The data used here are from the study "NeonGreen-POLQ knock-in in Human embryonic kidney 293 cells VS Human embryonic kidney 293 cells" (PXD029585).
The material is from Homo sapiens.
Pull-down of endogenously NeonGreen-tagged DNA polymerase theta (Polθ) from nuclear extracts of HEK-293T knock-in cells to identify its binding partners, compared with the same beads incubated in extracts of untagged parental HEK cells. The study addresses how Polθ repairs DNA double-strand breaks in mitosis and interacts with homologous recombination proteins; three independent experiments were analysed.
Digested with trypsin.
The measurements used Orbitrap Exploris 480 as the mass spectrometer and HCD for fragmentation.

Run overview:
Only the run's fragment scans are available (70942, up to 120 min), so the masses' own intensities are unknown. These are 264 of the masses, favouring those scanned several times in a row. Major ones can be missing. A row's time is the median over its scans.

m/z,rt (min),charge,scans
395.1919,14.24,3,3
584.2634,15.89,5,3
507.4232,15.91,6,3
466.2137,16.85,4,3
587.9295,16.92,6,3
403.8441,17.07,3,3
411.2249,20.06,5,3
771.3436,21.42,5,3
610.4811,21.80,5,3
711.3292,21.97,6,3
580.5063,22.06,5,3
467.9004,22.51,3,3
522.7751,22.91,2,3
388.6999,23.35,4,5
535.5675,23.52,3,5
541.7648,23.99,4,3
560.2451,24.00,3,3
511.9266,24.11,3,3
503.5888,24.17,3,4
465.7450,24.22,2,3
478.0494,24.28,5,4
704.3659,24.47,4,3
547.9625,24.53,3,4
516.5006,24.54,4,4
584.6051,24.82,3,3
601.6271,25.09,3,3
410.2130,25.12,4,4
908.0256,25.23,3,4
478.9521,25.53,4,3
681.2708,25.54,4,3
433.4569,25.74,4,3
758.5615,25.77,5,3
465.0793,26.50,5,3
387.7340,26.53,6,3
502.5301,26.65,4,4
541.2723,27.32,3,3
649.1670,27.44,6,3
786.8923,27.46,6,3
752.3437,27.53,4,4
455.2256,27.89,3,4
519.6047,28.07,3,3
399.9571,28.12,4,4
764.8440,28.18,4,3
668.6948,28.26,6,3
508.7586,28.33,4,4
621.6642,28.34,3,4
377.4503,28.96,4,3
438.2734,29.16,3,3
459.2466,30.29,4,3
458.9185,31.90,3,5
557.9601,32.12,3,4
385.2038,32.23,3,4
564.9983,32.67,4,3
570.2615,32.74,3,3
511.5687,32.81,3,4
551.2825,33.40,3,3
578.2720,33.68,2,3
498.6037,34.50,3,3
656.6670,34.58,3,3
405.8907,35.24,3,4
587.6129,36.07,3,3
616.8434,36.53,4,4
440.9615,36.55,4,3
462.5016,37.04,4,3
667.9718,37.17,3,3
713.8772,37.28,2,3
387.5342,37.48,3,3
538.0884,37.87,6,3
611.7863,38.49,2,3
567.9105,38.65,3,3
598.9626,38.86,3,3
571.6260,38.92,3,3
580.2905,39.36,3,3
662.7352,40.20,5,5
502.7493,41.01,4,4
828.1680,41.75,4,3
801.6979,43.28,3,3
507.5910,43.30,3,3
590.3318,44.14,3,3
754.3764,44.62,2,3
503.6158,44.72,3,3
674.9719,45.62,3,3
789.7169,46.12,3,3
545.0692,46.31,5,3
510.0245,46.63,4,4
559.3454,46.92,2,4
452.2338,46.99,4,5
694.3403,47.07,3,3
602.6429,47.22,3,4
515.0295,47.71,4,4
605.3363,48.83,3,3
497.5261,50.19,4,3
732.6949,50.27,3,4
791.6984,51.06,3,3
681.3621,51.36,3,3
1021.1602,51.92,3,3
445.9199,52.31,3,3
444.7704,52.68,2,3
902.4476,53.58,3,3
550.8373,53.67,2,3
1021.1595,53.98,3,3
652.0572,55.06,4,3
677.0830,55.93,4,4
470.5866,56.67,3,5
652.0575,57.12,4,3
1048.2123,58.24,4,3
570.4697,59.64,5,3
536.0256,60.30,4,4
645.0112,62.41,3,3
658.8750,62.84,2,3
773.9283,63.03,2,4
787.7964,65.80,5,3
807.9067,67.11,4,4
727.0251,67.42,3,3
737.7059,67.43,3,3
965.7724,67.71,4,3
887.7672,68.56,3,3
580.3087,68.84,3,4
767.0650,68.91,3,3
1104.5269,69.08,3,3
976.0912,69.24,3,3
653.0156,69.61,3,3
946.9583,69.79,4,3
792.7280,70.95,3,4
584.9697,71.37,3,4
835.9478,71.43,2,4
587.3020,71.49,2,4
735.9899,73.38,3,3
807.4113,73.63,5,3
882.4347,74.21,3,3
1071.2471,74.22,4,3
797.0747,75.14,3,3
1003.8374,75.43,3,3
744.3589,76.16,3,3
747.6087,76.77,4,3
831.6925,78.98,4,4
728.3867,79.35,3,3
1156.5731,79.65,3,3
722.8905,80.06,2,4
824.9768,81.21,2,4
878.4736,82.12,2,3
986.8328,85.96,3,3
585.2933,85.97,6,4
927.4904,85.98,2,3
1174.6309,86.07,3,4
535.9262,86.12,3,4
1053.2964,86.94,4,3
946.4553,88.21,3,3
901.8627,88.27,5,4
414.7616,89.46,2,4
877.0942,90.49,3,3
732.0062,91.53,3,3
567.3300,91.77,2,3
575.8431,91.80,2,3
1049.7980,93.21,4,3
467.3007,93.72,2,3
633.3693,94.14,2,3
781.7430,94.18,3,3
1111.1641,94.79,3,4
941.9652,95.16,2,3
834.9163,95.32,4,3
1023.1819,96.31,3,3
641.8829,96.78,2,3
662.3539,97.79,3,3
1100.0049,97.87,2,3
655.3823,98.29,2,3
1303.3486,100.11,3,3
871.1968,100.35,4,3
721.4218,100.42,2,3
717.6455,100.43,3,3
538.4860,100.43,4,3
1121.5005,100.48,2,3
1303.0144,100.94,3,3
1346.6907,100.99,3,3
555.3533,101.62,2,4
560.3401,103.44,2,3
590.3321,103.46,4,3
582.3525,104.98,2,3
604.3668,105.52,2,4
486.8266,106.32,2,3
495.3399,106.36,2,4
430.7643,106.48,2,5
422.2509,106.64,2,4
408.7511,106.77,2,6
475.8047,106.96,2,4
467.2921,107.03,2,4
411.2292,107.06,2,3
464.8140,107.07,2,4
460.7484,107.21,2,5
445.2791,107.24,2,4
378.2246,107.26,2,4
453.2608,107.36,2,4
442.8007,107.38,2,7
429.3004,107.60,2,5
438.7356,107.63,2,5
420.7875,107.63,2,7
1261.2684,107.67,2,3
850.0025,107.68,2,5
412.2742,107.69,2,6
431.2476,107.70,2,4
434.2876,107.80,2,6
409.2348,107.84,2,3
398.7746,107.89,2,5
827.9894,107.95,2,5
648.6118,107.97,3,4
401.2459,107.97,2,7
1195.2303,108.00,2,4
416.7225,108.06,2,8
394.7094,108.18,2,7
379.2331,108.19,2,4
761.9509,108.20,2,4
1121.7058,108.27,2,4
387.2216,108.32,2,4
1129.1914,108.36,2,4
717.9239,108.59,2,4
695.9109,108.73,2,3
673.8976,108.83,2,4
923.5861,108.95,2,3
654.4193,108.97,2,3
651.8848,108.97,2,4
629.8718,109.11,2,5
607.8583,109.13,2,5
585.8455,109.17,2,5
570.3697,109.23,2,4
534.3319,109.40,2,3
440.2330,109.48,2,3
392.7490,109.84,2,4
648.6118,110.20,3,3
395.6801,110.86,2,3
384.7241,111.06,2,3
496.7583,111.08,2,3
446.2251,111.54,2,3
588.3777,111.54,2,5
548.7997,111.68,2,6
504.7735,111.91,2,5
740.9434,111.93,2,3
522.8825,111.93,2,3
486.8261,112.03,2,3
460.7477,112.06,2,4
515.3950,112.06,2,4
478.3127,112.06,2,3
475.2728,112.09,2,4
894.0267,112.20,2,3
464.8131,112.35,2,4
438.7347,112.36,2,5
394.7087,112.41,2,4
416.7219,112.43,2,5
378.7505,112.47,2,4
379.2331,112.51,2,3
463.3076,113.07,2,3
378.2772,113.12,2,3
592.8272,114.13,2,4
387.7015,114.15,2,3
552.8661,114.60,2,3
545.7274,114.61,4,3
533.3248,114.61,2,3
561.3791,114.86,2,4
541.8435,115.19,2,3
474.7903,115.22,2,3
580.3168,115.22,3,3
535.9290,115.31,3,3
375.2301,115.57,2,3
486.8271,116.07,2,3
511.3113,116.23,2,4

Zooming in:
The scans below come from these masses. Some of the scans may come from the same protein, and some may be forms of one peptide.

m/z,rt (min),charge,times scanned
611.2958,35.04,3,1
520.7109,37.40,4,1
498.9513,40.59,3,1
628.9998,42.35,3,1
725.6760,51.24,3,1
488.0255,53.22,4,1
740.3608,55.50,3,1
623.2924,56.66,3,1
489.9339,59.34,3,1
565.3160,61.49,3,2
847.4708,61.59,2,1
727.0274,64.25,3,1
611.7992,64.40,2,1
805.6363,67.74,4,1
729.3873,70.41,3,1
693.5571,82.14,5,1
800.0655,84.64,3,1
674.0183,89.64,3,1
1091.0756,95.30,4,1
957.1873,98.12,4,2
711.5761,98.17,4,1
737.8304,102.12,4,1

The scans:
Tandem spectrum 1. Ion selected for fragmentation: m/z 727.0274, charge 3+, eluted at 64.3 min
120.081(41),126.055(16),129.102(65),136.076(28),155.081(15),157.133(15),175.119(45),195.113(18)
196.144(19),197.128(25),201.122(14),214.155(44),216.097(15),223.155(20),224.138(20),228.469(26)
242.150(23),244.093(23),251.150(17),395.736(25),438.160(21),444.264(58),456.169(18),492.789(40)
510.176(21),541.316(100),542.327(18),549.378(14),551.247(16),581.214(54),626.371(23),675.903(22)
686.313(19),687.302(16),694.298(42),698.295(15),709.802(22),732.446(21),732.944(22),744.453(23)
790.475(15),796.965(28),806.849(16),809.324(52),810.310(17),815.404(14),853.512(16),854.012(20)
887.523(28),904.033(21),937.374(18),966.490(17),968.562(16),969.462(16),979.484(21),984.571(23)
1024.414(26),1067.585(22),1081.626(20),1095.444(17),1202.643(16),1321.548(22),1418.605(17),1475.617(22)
Match: QLIIVHGPPEASQDLAECCR
Posterior probability: 0.99
Source protein: Cleavage and polyadenylation specificity factor subunit 2 (CPSF2, Q9P2I0)
Assignments: 175.119 (y1), 214.155 (a2), 224.138 (b2-H2O), 242.150 (b2), 510.176 (y4), 549.378 (b5-H2O), 581.214 (y5), 694.298 (y6), 709.802 (y13²⁺), 806.849 (y15²⁺), 809.324 (y7), 937.374 (y8), 969.462 (y18²⁺), 1024.414 (y9), 1067.585 (b10-NH3), 1095.444 (y10), 1321.548 (y12), 1418.605 (y13), 1475.617 (y14)

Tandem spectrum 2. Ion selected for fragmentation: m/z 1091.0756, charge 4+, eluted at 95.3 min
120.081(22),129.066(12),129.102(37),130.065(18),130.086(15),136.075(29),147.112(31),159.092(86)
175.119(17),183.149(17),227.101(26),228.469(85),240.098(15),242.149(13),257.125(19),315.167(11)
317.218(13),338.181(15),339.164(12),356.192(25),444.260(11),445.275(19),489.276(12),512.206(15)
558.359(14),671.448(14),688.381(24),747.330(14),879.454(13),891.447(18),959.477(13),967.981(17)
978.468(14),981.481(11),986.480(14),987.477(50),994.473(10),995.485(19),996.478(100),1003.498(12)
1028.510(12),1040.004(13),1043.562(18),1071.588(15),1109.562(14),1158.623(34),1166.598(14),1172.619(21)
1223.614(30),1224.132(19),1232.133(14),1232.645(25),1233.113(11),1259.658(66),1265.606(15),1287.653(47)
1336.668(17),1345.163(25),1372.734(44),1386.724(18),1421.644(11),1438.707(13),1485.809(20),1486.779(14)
Match: QQVPFAKPLPTFAKPTAEPGQDNPEWLISEDWALLQAVK as its M+1 isotope
Posterior probability: 0.90
Source protein: E1A-binding protein p400 (EP400, Q96L91)
Assignments: 120.081 (imm. F), 129.102 (y1-H2O), 130.086 (y1-NH3), 147.112 (y1), 159.092 (imm. W), 240.098 (b2-NH3), 257.125 (b2), 317.218 (y3), 338.181 (b3-H2O), 339.164 (b3-NH3), 356.192 (b3), 444.260 (internal PFAK), 445.275 (y4), 512.206 (internal PGQDN), 558.359 (y5), 671.448 (y6), 1166.598 (b22-NH3²⁺), 1172.619 (y10), 1223.614 (b23-NH3²⁺), 1232.133 (b23²⁺), 1259.658 (y11), 1336.668 (b25-NH3²⁺), 1345.163 (b25²⁺), 1372.734 (y12), 1485.809 (y13)

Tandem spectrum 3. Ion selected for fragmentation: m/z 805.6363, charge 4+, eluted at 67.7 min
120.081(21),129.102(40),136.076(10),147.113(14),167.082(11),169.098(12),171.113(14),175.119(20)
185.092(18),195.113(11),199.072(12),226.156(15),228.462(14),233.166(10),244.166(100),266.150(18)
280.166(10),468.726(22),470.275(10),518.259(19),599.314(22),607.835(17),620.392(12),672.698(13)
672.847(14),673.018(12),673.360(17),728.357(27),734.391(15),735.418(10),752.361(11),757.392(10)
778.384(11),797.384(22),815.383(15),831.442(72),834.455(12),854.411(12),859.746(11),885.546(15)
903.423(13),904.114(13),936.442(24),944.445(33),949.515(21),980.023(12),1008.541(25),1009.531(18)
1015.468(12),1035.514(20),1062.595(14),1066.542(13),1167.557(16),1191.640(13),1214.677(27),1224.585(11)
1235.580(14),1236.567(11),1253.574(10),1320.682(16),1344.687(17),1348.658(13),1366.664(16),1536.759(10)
Match: VDPSLMEDSDDGPSLPTKQNEEFRPFIR
Posterior probability: 0.90
Source protein: Protein RER1 (RER1, O15258)
Assignments: 120.081 (imm. F), 175.119 (y1), 672.698 (y17³⁺), 778.384 (y20³⁺), 831.442 (y13²⁺), 859.746 (y22³⁺), 903.423 (y23³⁺), 980.023 (y16²⁺), 1008.541 (y17²⁺), 1224.585 (y21²⁺)

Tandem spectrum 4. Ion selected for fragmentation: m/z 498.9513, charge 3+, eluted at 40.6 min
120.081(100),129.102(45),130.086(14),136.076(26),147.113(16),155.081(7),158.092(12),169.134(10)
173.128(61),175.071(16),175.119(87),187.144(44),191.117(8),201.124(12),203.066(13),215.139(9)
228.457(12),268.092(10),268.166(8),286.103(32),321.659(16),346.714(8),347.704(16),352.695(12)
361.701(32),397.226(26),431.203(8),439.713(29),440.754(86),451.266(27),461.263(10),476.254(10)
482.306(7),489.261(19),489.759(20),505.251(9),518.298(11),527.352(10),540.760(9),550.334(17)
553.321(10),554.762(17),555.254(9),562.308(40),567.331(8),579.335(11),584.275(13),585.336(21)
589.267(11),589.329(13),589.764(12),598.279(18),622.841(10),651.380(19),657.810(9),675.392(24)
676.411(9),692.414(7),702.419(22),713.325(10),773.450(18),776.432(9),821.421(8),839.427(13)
Match: RIEVSHALALTER
Posterior probability: 0.99
Source protein: Homeobox protein Hox-D8 (HOXD8, P13378)
Assignments: 158.092 (y1-NH3), 175.119 (y1), 191.117 (b3-H2O²⁺), 352.695 (b6-H2O²⁺), 361.701 (b6²⁺), 397.226 (b7²⁺), 518.298 (y4), 567.331 (b5-H2O), 585.336 (b5), 589.329 (y5), 702.419 (y6), 773.450 (y7)

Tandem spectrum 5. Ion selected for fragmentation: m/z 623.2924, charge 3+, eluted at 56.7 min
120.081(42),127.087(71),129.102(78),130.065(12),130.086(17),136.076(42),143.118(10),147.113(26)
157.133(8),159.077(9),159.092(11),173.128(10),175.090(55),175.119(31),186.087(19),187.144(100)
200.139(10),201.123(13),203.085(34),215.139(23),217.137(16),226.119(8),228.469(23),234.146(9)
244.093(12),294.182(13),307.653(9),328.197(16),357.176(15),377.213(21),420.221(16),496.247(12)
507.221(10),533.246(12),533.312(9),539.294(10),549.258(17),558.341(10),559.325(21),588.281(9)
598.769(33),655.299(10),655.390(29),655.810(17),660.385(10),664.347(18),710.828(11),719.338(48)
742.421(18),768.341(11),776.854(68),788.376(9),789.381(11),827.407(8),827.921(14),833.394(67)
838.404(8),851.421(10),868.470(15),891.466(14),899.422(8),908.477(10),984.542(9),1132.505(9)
Match: AMLDQLMGTSRDGDTTR
Posterior probability: 0.99
Source protein: Putative RNA-binding protein Luc7-like 2 (LUC7L2, Q9Y383)
Assignments: 175.090 (a2), 175.119 (y1), 203.085 (b2), 357.176 (internal LDQ), 377.213 (y3), 533.246 (y10²⁺), 549.258 (y5), 598.769 (y11²⁺), 655.299 (y12²⁺), 710.828 (y13-NH3²⁺), 719.338 (y13²⁺), 768.341 (y14-NH3²⁺), 776.854 (y14²⁺), 833.394 (y15²⁺)

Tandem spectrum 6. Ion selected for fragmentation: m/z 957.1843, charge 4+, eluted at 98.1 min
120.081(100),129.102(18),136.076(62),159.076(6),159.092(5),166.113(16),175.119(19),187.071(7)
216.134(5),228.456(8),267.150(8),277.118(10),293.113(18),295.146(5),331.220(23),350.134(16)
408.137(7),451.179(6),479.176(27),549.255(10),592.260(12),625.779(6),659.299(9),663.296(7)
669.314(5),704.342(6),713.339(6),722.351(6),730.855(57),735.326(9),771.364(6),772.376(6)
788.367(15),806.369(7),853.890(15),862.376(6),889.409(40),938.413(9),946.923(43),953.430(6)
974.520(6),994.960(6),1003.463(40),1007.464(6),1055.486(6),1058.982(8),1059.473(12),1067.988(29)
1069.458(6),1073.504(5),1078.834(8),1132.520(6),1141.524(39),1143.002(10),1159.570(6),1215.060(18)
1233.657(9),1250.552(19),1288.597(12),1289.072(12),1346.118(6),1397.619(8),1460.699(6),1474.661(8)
Match: ADYEIASKEQDFFFELDAMDHLQSFIADCDRR
Posterior probability: 0.99
Source protein: Putative RNA-binding protein Luc7-like 2 (LUC7L2, Q9Y383)
Assignments: 120.081 (imm. F), 136.076 (imm. Y), 159.076 (a2), 166.113 (y2²⁺), 175.119 (y1), 187.071 (b2), 216.134 (internal SK), 267.150 (internal FF-CO), 277.118 (internal FE), 293.113 (internal YE), 295.146 (internal FF), 331.220 (y2), 350.134 (b3), 408.137 (internal DYE), 451.179 (a4), 479.176 (b4), 549.255 (y4), 592.260 (b5), 625.779 (b11²⁺), 663.296 (b6), 669.314 (y17³⁺), 722.351 (y12-NH3²⁺), 730.855 (y12²⁺), 735.326 (y6), 788.367 (y13²⁺), 853.890 (y14²⁺), 889.409 (y15²⁺), 938.413 (y16-NH3²⁺), 946.923 (y16²⁺), 994.960 (y17-NH3²⁺), 1003.463 (y17²⁺), 1007.464 (b9), 1058.982 (y18-H2O²⁺), 1059.473 (y18-NH3²⁺), 1067.988 (y18²⁺), 1078.834 (y27³⁺), 1132.520 (y19-H2O²⁺), 1141.524 (y19²⁺), 1215.060 (y20²⁺), 1250.552 (b11), 1288.597 (y21²⁺), 1397.619 (b12), 1460.699 (y12), 1474.661 (y24²⁺)

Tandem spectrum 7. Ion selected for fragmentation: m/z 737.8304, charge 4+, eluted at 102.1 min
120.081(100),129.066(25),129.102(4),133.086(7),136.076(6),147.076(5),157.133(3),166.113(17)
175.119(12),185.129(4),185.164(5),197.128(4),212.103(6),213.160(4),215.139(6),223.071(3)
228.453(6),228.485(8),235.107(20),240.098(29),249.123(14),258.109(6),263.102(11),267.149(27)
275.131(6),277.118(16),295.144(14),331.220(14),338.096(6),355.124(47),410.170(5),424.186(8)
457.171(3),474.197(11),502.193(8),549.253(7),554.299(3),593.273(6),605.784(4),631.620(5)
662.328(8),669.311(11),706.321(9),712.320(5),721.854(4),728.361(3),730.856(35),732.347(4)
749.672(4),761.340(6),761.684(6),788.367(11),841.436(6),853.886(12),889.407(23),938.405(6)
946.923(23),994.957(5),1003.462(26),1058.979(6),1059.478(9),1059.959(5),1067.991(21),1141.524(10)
Against scan 6, this peptide measures about 877.42 Da lighter. Recurring here: that scan's y13²⁺, y14²⁺, y15²⁺, y16²⁺, y17²⁺, y17³⁺, y18²⁺ and y19²⁺.
Match: EQDFFFELDAMDHLQSFIADCDRR
Posterior probability: 0.99
Source protein: Putative RNA-binding protein Luc7-like 2 (LUC7L2, Q9Y383)
Assignments: 120.081 (imm. F), 157.133 (internal IA-CO), 166.113 (y2²⁺), 175.119 (y1), 185.129 (internal IA), 235.107 (internal SF), 240.098 (b2-H2O), 249.123 (internal FE-CO), 258.109 (b2), 263.102 (internal DF), 267.149 (internal FF-CO), 275.131 (y4²⁺), 277.118 (internal FE), 295.144 (internal FF), 331.220 (y2), 355.124 (b3-H2O), 410.170 (internal DFF), 424.186 (internal FFE), 502.193 (b4-H2O), 549.253 (y4), 593.273 (y15³⁺), 605.784 (y10²⁺), 631.620 (y16³⁺), 662.328 (y11²⁺), 669.311 (y17³⁺), 712.320 (y18³⁺), 721.854 (y12-H2O²⁺), 730.856 (y12²⁺), 761.340 (y19³⁺), 788.367 (y13²⁺), 853.886 (y14²⁺), 889.407 (y15²⁺), 938.405 (y16-NH3²⁺), 946.923 (y16²⁺), 994.957 (y17-NH3²⁺), 1003.462 (y17²⁺), 1058.979 (y18-H2O²⁺), 1059.478 (y18-NH3²⁺), 1067.991 (y18²⁺), 1141.524 (y19²⁺)

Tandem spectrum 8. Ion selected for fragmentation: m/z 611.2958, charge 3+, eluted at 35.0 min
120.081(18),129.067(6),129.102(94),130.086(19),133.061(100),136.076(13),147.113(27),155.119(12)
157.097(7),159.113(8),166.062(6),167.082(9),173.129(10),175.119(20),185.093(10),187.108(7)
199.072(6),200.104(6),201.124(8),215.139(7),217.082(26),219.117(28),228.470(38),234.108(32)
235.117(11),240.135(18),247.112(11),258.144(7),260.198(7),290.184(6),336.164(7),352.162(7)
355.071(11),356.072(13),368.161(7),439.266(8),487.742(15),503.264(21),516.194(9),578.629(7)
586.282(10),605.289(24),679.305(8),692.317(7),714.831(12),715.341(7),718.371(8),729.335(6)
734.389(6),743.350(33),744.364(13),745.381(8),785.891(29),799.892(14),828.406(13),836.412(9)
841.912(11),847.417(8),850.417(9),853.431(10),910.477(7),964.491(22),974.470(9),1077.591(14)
Match: KEAQELEEDRAEGLTN
Posterior probability: 0.90
Source protein: Homeobox protein Hox-D8 (HOXD8, P13378)
Assignments: 133.061 (y1), 217.082 (y2-NH3), 234.108 (y2), 240.135 (b2-H2O), 258.144 (b2), 586.282 (b5), 605.289 (precursor-H2O³⁺), 679.305 (y12-H2O²⁺), 714.831 (b12²⁺), 743.350 (b13²⁺), 799.892 (b14²⁺), 828.406 (b7), 841.912 (b15-NH3²⁺), 850.417 (b15²⁺)

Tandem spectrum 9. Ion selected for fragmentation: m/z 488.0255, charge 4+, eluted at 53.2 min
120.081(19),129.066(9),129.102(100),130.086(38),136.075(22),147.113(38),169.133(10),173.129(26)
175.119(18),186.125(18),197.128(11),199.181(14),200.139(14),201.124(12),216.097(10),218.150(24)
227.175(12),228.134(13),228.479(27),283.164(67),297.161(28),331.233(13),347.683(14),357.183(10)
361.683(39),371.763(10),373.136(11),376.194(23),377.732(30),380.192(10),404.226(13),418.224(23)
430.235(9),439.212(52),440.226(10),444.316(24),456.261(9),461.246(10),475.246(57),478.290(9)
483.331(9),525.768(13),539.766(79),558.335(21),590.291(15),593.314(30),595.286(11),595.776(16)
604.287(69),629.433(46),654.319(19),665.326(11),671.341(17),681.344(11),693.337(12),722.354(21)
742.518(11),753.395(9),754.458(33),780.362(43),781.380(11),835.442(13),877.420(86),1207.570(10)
Match: AERVHELNEEIGKLLAK
Posterior probability: 0.99
Source protein: Putative RNA-binding protein Luc7-like 2 (LUC7L2, Q9Y383)
Assignments: 129.102 (y1-H2O), 130.086 (y1-NH3), 147.113 (y1), 186.125 (internal GK), 199.181 (internal LL-CO), 200.139 (y2-H2O), 201.124 (y2-NH3), 218.150 (y2), 227.175 (internal LL), 228.134 (internal LN), 297.161 (b5²⁺), 331.233 (y3), 357.183 (b3), 361.683 (b6²⁺), 371.763 (y7²⁺), 373.136 (internal NEE), 418.224 (b7²⁺), 444.316 (y4), 456.261 (b4), 475.246 (b8²⁺), 539.766 (b9²⁺), 593.314 (b5), 595.286 (b10-H2O²⁺), 595.776 (b10-NH3²⁺), 604.287 (b10²⁺), 629.433 (y6), 722.354 (b6), 742.518 (y7), 753.395 (b13²⁺), 835.442 (b7), 1207.570 (b10)
Apparently also in the isolation window: LEHIDGVNLTVPVKAPSR (4+), giving 175.119 (y1), 380.192 (b3), 558.335 (y5), 665.326 (b6), 754.458 (y7)

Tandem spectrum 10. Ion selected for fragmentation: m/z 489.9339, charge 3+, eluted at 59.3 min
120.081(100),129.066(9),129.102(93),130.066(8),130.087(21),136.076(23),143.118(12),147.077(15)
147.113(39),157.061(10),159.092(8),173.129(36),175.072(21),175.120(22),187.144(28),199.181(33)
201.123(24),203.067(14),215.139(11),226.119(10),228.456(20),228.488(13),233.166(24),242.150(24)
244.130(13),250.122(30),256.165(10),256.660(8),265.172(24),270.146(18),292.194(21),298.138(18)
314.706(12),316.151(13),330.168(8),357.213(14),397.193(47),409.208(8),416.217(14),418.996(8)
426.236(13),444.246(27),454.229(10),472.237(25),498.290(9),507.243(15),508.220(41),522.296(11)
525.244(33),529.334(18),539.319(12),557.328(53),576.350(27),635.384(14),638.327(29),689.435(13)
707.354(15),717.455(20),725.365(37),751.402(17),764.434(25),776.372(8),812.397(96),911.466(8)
Match: LKDSLVSSLQFCK
Posterior probability: 0.99
Source protein: Cleavage and polyadenylation specificity factor subunit 2 (CPSF2, Q9P2I0)
Assignments: 120.081 (imm. F), 129.102 (y1-H2O), 130.087 (y1-NH3), 147.077 (internal SS-CO), 147.113 (y1), 157.061 (internal SS-H2O), 173.129 (internal SL-CO), 175.072 (internal SS), 201.123 (internal SL), 203.067 (internal DS), 242.150 (internal LQ), 244.130 (internal KD), 250.122 (y2), 298.138 (internal DSL-H2O), 316.151 (internal DSL), 357.213 (b3), 397.193 (y3), 416.217 (internal SSLQ), 426.236 (b4-H2O), 444.246 (b4), 508.220 (y4-NH3), 525.244 (y4), 529.334 (a5), 539.319 (b5-H2O), 557.328 (b5), 638.327 (y5), 707.354 (y6-H2O), 725.365 (y6), 812.397 (y7), 911.466 (y8)

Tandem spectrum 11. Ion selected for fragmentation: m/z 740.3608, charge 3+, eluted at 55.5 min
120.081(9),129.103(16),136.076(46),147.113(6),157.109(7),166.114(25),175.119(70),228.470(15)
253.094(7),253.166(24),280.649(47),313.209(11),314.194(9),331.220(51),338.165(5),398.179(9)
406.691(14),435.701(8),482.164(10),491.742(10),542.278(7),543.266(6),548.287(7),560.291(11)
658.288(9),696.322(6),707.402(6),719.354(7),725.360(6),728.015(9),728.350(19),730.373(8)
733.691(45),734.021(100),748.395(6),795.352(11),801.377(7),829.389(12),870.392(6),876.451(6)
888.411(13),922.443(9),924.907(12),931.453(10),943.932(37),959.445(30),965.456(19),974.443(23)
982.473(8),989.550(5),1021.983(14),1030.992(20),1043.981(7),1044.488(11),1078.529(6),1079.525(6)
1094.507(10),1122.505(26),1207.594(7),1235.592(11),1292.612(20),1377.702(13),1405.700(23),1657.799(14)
Match: LRVCEVCSAYLGLHDNDRR
Posterior probability: 0.90
Source protein: Putative RNA-binding protein Luc7-like 2 (LUC7L2, Q9Y383) (or a close relative)
Assignments: 136.076 (imm. Y), 157.109 (y1-H2O), 166.114 (y2²⁺), 175.119 (y1), 253.166 (b2-NH3), 280.649 (y4²⁺), 313.209 (y2-H2O), 314.194 (y2-NH3), 331.220 (y2), 338.165 (y5²⁺), 398.179 (y6-NH3²⁺), 406.691 (y6²⁺), 482.164 (internal HDND), 491.742 (y8²⁺), 542.278 (y4-H2O), 543.266 (y4-NH3), 548.287 (y9²⁺), 560.291 (y4), 658.288 (y5-NH3), 795.352 (y6-NH3), 801.377 (y14-NH3²⁺), 965.456 (y8-NH3)

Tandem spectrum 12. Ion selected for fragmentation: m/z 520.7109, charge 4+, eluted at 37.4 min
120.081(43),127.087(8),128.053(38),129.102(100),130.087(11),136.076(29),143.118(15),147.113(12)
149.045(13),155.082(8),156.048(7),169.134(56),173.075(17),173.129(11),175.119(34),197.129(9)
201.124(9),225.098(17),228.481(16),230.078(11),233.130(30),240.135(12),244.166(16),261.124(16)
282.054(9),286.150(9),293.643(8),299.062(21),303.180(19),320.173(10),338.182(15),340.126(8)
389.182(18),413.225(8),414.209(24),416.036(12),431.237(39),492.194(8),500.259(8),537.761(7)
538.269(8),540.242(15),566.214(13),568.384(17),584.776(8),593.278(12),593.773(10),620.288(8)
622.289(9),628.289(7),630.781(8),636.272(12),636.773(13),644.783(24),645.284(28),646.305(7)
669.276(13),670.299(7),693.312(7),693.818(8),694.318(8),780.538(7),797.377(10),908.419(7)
Match: none found

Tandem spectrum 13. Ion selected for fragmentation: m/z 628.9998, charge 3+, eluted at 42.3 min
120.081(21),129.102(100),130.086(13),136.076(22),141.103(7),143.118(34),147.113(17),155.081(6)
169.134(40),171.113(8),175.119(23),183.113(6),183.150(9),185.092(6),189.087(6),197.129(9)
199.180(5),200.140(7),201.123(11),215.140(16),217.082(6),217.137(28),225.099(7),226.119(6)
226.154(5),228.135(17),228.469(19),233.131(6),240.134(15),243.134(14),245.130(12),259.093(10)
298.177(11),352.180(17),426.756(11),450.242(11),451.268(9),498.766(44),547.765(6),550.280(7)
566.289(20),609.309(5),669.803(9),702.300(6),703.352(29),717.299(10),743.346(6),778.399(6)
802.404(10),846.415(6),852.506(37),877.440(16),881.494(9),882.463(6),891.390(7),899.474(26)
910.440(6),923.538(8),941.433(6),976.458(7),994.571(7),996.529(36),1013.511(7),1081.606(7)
Match: LMEEISTSAAPAARPAAAK
Posterior probability: 0.90
Source protein: E1A-binding protein p400 (EP400, Q96L91)
Assignments: 129.102 (y1-H2O), 130.086 (y1-NH3), 147.113 (y1), 200.140 (y2-H2O), 201.123 (y2-NH3), 217.137 (a2), 245.130 (b2), 426.756 (y9²⁺), 852.506 (y9), 877.440 (y18-H2O²⁺), 923.538 (y10), 994.571 (y11), 1081.606 (y12)

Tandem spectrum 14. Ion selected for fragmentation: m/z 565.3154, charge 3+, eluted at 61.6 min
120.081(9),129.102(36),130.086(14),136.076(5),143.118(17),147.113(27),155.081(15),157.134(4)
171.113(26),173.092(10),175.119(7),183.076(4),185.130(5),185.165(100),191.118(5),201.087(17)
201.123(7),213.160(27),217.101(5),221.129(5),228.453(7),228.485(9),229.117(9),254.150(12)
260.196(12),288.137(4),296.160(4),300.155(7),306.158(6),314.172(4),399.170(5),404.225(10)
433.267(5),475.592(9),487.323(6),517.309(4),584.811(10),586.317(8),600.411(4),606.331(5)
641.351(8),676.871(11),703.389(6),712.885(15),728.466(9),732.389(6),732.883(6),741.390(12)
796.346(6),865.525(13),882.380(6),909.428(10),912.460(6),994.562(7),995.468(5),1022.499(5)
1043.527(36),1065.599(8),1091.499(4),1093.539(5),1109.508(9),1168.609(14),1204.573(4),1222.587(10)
Match: LVEALCAEHQINLIK
Posterior probability: 0.99
Source protein: Small ribosomal subunit protein eS12 (RPS12, P25398)
Assignments: 129.102 (y1-H2O), 130.086 (y1-NH3), 147.113 (y1), 157.134 (internal AL-CO), 173.092 (internal EA-CO), 183.076 (internal EA-H2O), 185.130 (internal AL), 185.165 (a2), 201.087 (internal EA), 201.123 (internal VE-CO), 213.160 (b2), 217.101 (internal LC), 229.117 (internal VE), 260.196 (y2), 288.137 (internal ALC), 296.160 (internal EAL-H2O), 300.155 (internal VEA), 314.172 (internal EAL), 433.267 (y7²⁺), 487.323 (y4), 584.811 (y10²⁺), 600.411 (y5), 641.351 (y11²⁺), 676.871 (y12²⁺), 728.466 (y6), 732.389 (y13-H2O²⁺), 732.883 (y13-NH3²⁺), 741.390 (y13²⁺), 865.525 (y7), 994.562 (y8), 1065.599 (y9), 1168.609 (y10)
Apparently also in the isolation window: AVVPGVKPQDWISAAR (3+), giving 171.113 (b2), 175.119 (y1), 404.225 (y4), 517.309 (y5), 703.389 (y6), 1043.527 (y9)

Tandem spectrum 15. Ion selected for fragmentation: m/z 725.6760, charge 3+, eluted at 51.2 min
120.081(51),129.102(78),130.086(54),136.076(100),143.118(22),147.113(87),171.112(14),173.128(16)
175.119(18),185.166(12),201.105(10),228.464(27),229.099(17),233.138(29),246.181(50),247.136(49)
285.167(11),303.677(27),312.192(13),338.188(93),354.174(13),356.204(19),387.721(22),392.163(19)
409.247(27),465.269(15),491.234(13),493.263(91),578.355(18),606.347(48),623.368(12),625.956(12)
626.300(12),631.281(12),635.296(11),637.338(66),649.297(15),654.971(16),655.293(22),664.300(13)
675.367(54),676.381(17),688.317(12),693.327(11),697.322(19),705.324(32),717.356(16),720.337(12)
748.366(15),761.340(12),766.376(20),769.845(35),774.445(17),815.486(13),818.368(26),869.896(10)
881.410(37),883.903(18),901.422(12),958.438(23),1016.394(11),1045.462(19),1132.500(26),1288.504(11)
Match: RQAHLCVLASNCD[-18.0106]EPM[+15.9949]YVK
Posterior probability: 0.15
Lower-ranked matches: RQAHLCVLAS[-18.0106]NCDEPM[+15.9949]YVK 0.15
Source protein: Small ribosomal subunit protein eS12 (RPS12, P25398), if the peptide is right
Assignments for the leading candidate: 129.102 (y1-H2O), 130.086 (y1-NH3), 136.076 (imm. Y), 147.113 (y1), 246.181 (y2), 247.136 (b4²⁺), 285.167 (b2), 303.677 (b5²⁺), 356.204 (b3), 409.247 (y3), 465.269 (a4), 493.263 (b4), 578.355 (a5), 606.347 (b5), 688.317 (b13-H2O²⁺), 697.322 (b13²⁺)

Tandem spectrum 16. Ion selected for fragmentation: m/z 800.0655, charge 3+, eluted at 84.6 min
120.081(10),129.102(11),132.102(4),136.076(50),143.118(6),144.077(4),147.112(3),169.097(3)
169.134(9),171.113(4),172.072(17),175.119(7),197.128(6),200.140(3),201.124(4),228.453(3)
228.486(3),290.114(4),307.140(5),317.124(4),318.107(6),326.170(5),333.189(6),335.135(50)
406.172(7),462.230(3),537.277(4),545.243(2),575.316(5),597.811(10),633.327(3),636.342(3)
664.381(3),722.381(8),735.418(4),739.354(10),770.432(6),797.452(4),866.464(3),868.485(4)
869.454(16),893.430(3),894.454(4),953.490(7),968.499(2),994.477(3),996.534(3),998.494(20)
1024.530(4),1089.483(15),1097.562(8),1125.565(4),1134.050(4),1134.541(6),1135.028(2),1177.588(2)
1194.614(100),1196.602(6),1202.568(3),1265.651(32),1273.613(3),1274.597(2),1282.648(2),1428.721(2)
Match: DLIREVAAQGNDYSMAFLTQR
Posterior probability: 0.90
Source protein: E1A-binding protein p400 (EP400, Q96L91)
Assignments: 120.081 (imm. F), 136.076 (imm. Y), 175.119 (y1), 201.124 (a2), 664.381 (y5), 735.418 (y6), 797.452 (b7), 866.464 (y7), 868.485 (b8), 953.490 (y8), 1282.648 (b12)

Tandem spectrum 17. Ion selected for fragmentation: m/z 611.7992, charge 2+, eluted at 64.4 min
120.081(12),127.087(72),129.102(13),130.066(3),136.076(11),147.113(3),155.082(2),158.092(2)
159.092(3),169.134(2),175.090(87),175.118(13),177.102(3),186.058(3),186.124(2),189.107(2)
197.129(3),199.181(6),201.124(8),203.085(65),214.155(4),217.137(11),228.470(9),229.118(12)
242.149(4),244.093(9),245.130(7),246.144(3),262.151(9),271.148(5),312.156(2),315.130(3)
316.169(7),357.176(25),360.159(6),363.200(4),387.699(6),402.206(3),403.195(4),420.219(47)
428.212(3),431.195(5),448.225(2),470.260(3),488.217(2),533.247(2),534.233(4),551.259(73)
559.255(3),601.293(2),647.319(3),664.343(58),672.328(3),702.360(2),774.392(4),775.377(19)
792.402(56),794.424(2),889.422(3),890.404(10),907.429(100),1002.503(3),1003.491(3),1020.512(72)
Match: AMLDQLMGTSR
Posterior probability: 0.99
Source protein: Putative RNA-binding protein Luc7-like 2 (LUC7L2, Q9Y383)
Assignments: 158.092 (y1-NH3), 175.090 (a2), 175.118 (y1), 201.124 (internal LD-CO), 203.085 (b2), 214.155 (internal QL-CO), 217.137 (internal ML-CO), 229.118 (internal LD), 242.149 (internal QL), 244.093 (internal DQ), 245.130 (internal ML), 262.151 (y2), 316.169 (b3), 357.176 (internal LDQ), 360.159 (internal MLD), 363.200 (y3), 387.699 (y7-H2O²⁺), 402.206 (y4-H2O), 403.195 (y4-NH3), 420.219 (y4), 431.195 (b4), 470.260 (internal LDQL), 488.217 (internal MLDQ), 533.247 (y5-H2O), 534.233 (y5-NH3), 551.259 (y5), 559.255 (b5), 647.319 (y6-NH3), 664.343 (y6), 774.392 (y7-H2O), 775.377 (y7-NH3), 792.402 (y7), 889.422 (y8-H2O), 890.404 (y8-NH3), 907.429 (y8), 1002.503 (y9-H2O), 1003.491 (y9-NH3), 1020.512 (y9)

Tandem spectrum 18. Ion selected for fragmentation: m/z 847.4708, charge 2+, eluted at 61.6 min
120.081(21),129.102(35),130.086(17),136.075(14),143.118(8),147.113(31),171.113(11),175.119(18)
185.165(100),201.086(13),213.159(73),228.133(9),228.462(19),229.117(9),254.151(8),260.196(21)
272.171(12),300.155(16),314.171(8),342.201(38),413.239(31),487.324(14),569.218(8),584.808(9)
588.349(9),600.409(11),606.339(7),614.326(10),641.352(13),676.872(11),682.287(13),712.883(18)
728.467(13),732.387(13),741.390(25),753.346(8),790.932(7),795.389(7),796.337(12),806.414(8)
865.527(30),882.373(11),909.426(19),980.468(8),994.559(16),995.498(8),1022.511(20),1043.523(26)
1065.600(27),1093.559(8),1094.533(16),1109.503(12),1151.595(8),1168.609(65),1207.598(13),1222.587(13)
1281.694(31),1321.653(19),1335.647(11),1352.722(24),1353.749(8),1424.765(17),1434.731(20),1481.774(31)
Same neutral mass as scan 14, in a different charge state and at about the same time. Shared peaks include that scan's y7, y8, y9, y10, y10²⁺, y11²⁺, y12²⁺ and y13²⁺.
Match: LVEALCAEHQINLIK
Posterior probability: 0.99
Source protein: Small ribosomal subunit protein eS12 (RPS12, P25398)
Assignments: 129.102 (y1-H2O), 130.086 (y1-NH3), 147.113 (y1), 185.165 (a2), 201.086 (internal EA), 213.159 (b2), 228.133 (internal IN), 229.117 (internal VE), 260.196 (y2), 300.155 (internal VEA), 314.171 (internal EAL), 342.201 (b3), 413.239 (b4), 487.324 (y4), 584.808 (y10²⁺), 600.409 (y5), 641.352 (y11²⁺), 676.872 (y12²⁺), 728.467 (y6), 732.387 (y13-H2O²⁺), 741.390 (y13²⁺), 790.932 (y14²⁺), 865.527 (y7), 994.559 (y8), 1065.600 (y9), 1094.533 (b10), 1151.595 (y10-NH3), 1168.609 (y10), 1207.598 (b11), 1281.694 (y11), 1321.653 (b12), 1352.722 (y12), 1434.731 (b13), 1481.774 (y13)

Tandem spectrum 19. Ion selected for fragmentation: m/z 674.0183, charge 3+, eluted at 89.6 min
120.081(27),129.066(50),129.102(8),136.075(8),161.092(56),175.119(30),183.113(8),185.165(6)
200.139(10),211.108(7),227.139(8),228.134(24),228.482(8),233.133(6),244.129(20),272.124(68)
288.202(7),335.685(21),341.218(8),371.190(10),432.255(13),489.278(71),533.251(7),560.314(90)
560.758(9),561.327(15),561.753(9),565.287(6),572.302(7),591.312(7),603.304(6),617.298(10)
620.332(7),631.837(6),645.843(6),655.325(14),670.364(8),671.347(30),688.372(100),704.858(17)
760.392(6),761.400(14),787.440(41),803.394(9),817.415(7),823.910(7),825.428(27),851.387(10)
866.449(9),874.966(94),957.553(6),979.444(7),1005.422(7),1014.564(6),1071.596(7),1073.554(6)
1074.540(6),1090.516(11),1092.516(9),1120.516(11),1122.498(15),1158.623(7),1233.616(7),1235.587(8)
Match: DGVREVFEMATRAALQAR
Posterior probability: 0.85
Source protein: Transforming protein RhoA (RHOA, P61586)
Assignments: 120.081 (imm. F), 175.119 (y1), 244.129 (a3), 272.124 (b3), 803.394 (b7), 823.910 (b15²⁺), 866.449 (y15-NH3²⁺), 874.966 (y15²⁺), 957.553 (y9), 1235.587 (b11)

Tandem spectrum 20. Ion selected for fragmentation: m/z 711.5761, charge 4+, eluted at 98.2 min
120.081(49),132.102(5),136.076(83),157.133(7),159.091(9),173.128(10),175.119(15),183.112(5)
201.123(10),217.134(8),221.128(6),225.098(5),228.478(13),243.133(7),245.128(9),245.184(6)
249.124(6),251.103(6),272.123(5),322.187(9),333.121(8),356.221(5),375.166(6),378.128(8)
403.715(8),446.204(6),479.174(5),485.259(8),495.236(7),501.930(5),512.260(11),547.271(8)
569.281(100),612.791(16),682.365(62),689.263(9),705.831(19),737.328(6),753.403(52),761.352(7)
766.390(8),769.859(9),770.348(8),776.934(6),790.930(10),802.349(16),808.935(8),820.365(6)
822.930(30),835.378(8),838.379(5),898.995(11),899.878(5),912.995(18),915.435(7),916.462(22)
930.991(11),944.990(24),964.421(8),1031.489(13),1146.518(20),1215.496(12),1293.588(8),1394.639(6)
Match: SHWDYLLEEMQWMATDFAQERR as its M+1 isotope
Posterior probability: 0.99
Source protein: E1A-binding protein p400 (EP400, Q96L91)
Assignments: 120.081 (imm. F), 136.076 (imm. Y), 159.091 (imm. W), 175.119 (y1), 225.098 (b2), 403.715 (y6²⁺), 485.259 (internal LLEE), 547.271 (y9²⁺), 612.791 (y10²⁺), 689.263 (b5), 705.831 (y11²⁺), 761.352 (y12-NH3²⁺), 769.859 (y12²⁺), 802.349 (b6), 835.378 (y13²⁺), 915.435 (b7), 964.421 (y15²⁺)

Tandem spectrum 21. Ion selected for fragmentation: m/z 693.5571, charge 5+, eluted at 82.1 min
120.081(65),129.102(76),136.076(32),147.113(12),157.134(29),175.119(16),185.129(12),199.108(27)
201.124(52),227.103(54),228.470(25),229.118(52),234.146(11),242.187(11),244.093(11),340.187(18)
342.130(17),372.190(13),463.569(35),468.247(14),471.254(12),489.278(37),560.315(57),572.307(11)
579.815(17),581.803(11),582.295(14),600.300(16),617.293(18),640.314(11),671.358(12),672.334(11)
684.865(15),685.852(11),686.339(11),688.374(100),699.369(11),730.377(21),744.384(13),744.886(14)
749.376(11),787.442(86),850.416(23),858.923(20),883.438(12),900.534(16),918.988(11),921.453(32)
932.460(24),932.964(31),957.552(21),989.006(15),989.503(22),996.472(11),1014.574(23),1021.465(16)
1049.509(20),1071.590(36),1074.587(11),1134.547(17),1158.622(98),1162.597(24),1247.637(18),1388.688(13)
Match: IKWDEYGEIIKPEDFLVPELQATEEEKSK
Posterior probability: 0.99
Source protein: Cleavage and polyadenylation specificity factor subunit 2 (CPSF2, Q9P2I0)
Assignments: 120.081 (imm. F), 129.102 (y1-H2O), 136.076 (imm. Y), 147.113 (y1), 234.146 (y2), 242.187 (b2), 340.187 (internal PEL), 342.130 (internal PED), 463.569 (y12³⁺), 468.247 (internal PELQ), 581.803 (y10²⁺), 672.334 (b5), 685.852 (y12-H2O²⁺), 686.339 (y12-NH3²⁺), 688.374 (b11²⁺), 744.384 (y13²⁺), 744.886 (y13²⁺ iso1), 749.376 (y6), 850.416 (y7), 858.923 (b14²⁺), 921.453 (y8), 932.460 (b15²⁺), 932.964 (b15²⁺ iso1), 989.006 (b16²⁺), 989.503 (b16²⁺ iso1), 1021.465 (b8), 1049.509 (y9), 1134.547 (b9), 1162.597 (y10), 1247.637 (b10), 1388.688 (y12)

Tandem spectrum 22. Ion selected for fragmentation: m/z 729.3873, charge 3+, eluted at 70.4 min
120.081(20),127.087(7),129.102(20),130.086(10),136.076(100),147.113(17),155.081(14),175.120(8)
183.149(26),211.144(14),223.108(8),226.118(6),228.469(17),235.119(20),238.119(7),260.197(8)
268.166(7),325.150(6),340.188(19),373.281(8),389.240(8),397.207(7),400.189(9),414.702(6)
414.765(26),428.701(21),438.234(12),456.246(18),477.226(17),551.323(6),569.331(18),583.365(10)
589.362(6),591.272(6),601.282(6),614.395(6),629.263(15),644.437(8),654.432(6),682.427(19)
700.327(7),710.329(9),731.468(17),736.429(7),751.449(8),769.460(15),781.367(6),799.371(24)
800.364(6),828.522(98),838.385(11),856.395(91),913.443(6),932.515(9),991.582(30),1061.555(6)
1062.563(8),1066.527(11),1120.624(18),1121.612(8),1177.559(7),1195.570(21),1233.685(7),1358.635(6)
Match: HPGSSYVAGPLEYPSASLILK
Posterior probability: 0.99
Source protein: E1A-binding protein p400 (EP400, Q96L91)
Assignments: 127.087 (internal PG-CO), 129.102 (y1-H2O), 130.086 (y1-NH3), 136.076 (imm. Y), 147.113 (y1), 155.081 (internal PG), 183.149 (internal PL-CO), 211.144 (internal PL), 226.118 (internal AGP), 235.119 (b2), 260.197 (y2), 268.166 (internal GPL), 340.188 (internal PLE), 373.281 (y3), 397.207 (internal GPLE), 400.189 (b8²⁺), 414.765 (y8²⁺), 428.701 (b9²⁺), 456.246 (internal PSASL), 477.226 (b10²⁺), 569.331 (internal PSASLI), 629.263 (b6), 644.437 (y6), 710.329 (b7-H2O), 731.468 (y7), 781.367 (b8-H2O), 799.371 (b8), 828.522 (y8), 838.385 (b9-H2O), 856.395 (b9), 991.582 (y9), 1066.527 (b11), 1120.624 (y10), 1177.559 (b12-H2O), 1195.570 (b12), 1358.635 (b13)

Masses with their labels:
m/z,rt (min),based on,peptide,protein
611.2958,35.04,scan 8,KEAQELEEDRAEGLTN,HOXD8
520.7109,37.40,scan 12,unassigned,-
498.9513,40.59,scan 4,RIEVSHALALTER,HOXD8
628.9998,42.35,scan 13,LMEEISTSAAPAARPAAAK,EP400
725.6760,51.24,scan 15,RQAHLCVLASNCD[-18.0106]EPM[+15.9949]YVK (only a guess),"RPS12, if the peptide is right"
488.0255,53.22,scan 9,AERVHELNEEIGKLLAK,LUC7L2
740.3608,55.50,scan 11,LRVCEVCSAYLGLHDNDRR,LUC7L2 (or a close relative)
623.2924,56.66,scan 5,AMLDQLMGTSRDGDTTR,LUC7L2
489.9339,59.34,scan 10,LKDSLVSSLQFCK,CPSF2
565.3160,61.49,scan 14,LVEALCAEHQINLIK,RPS12
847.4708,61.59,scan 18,LVEALCAEHQINLIK,RPS12
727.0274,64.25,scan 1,QLIIVHGPPEASQDLAECCR,CPSF2
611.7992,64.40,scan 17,AMLDQLMGTSR,LUC7L2
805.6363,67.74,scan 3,VDPSLMEDSDDGPSLPTKQNEEFRPFIR,RER1
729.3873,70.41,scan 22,HPGSSYVAGPLEYPSASLILK,EP400
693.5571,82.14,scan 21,IKWDEYGEIIKPEDFLVPELQATEEEKSK,CPSF2
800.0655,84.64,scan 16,DLIREVAAQGNDYSMAFLTQR,EP400
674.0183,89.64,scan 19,DGVREVFEMATRAALQAR,RHOA
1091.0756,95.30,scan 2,QQVPFAKPLPTFAKPTAEPGQDNPEWLISEDWALLQAVK as its M+1 isotope,EP400
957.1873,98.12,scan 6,ADYEIASKEQDFFFELDAMDHLQSFIADCDRR,LUC7L2
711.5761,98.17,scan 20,SHWDYLLEEMQWMATDFAQERR as its M+1 isotope,EP400
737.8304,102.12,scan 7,EQDFFFELDAMDHLQSFIADCDRR,LUC7L2

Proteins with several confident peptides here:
- Scans 1, 10 and 21: 3 peptides of Cleavage and polyadenylation specificity factor subunit 2 (CPSF2, Q9P2I0). These scans cover residues 471-499, 560-579 and 610-622 of its 782 residues.
- Scans 2, 13, 16, 20 and 22: 5 peptides of E1A-binding protein p400 (EP400, Q96L91). These scans cover residues 810-831, 1378-1398, 1439-1457, 2038-2058 and 2343-2381 of its 3159 residues.
- Scans 4 and 8: 2 peptides of Homeobox protein Hox-D8 (HOXD8, P13378). These scans cover residues 227-239 and 275-290 of its 290 residues.
- Scans 5, 6, 7, 9, 11 and 17: 6 peptides of Putative RNA-binding protein Luc7-like 2 (LUC7L2, Q9Y383). These scans cover residues 9-25, 69-100, 123-139 and 187-205 of its 392 residues. 1 of the peptides could also come from a close relative.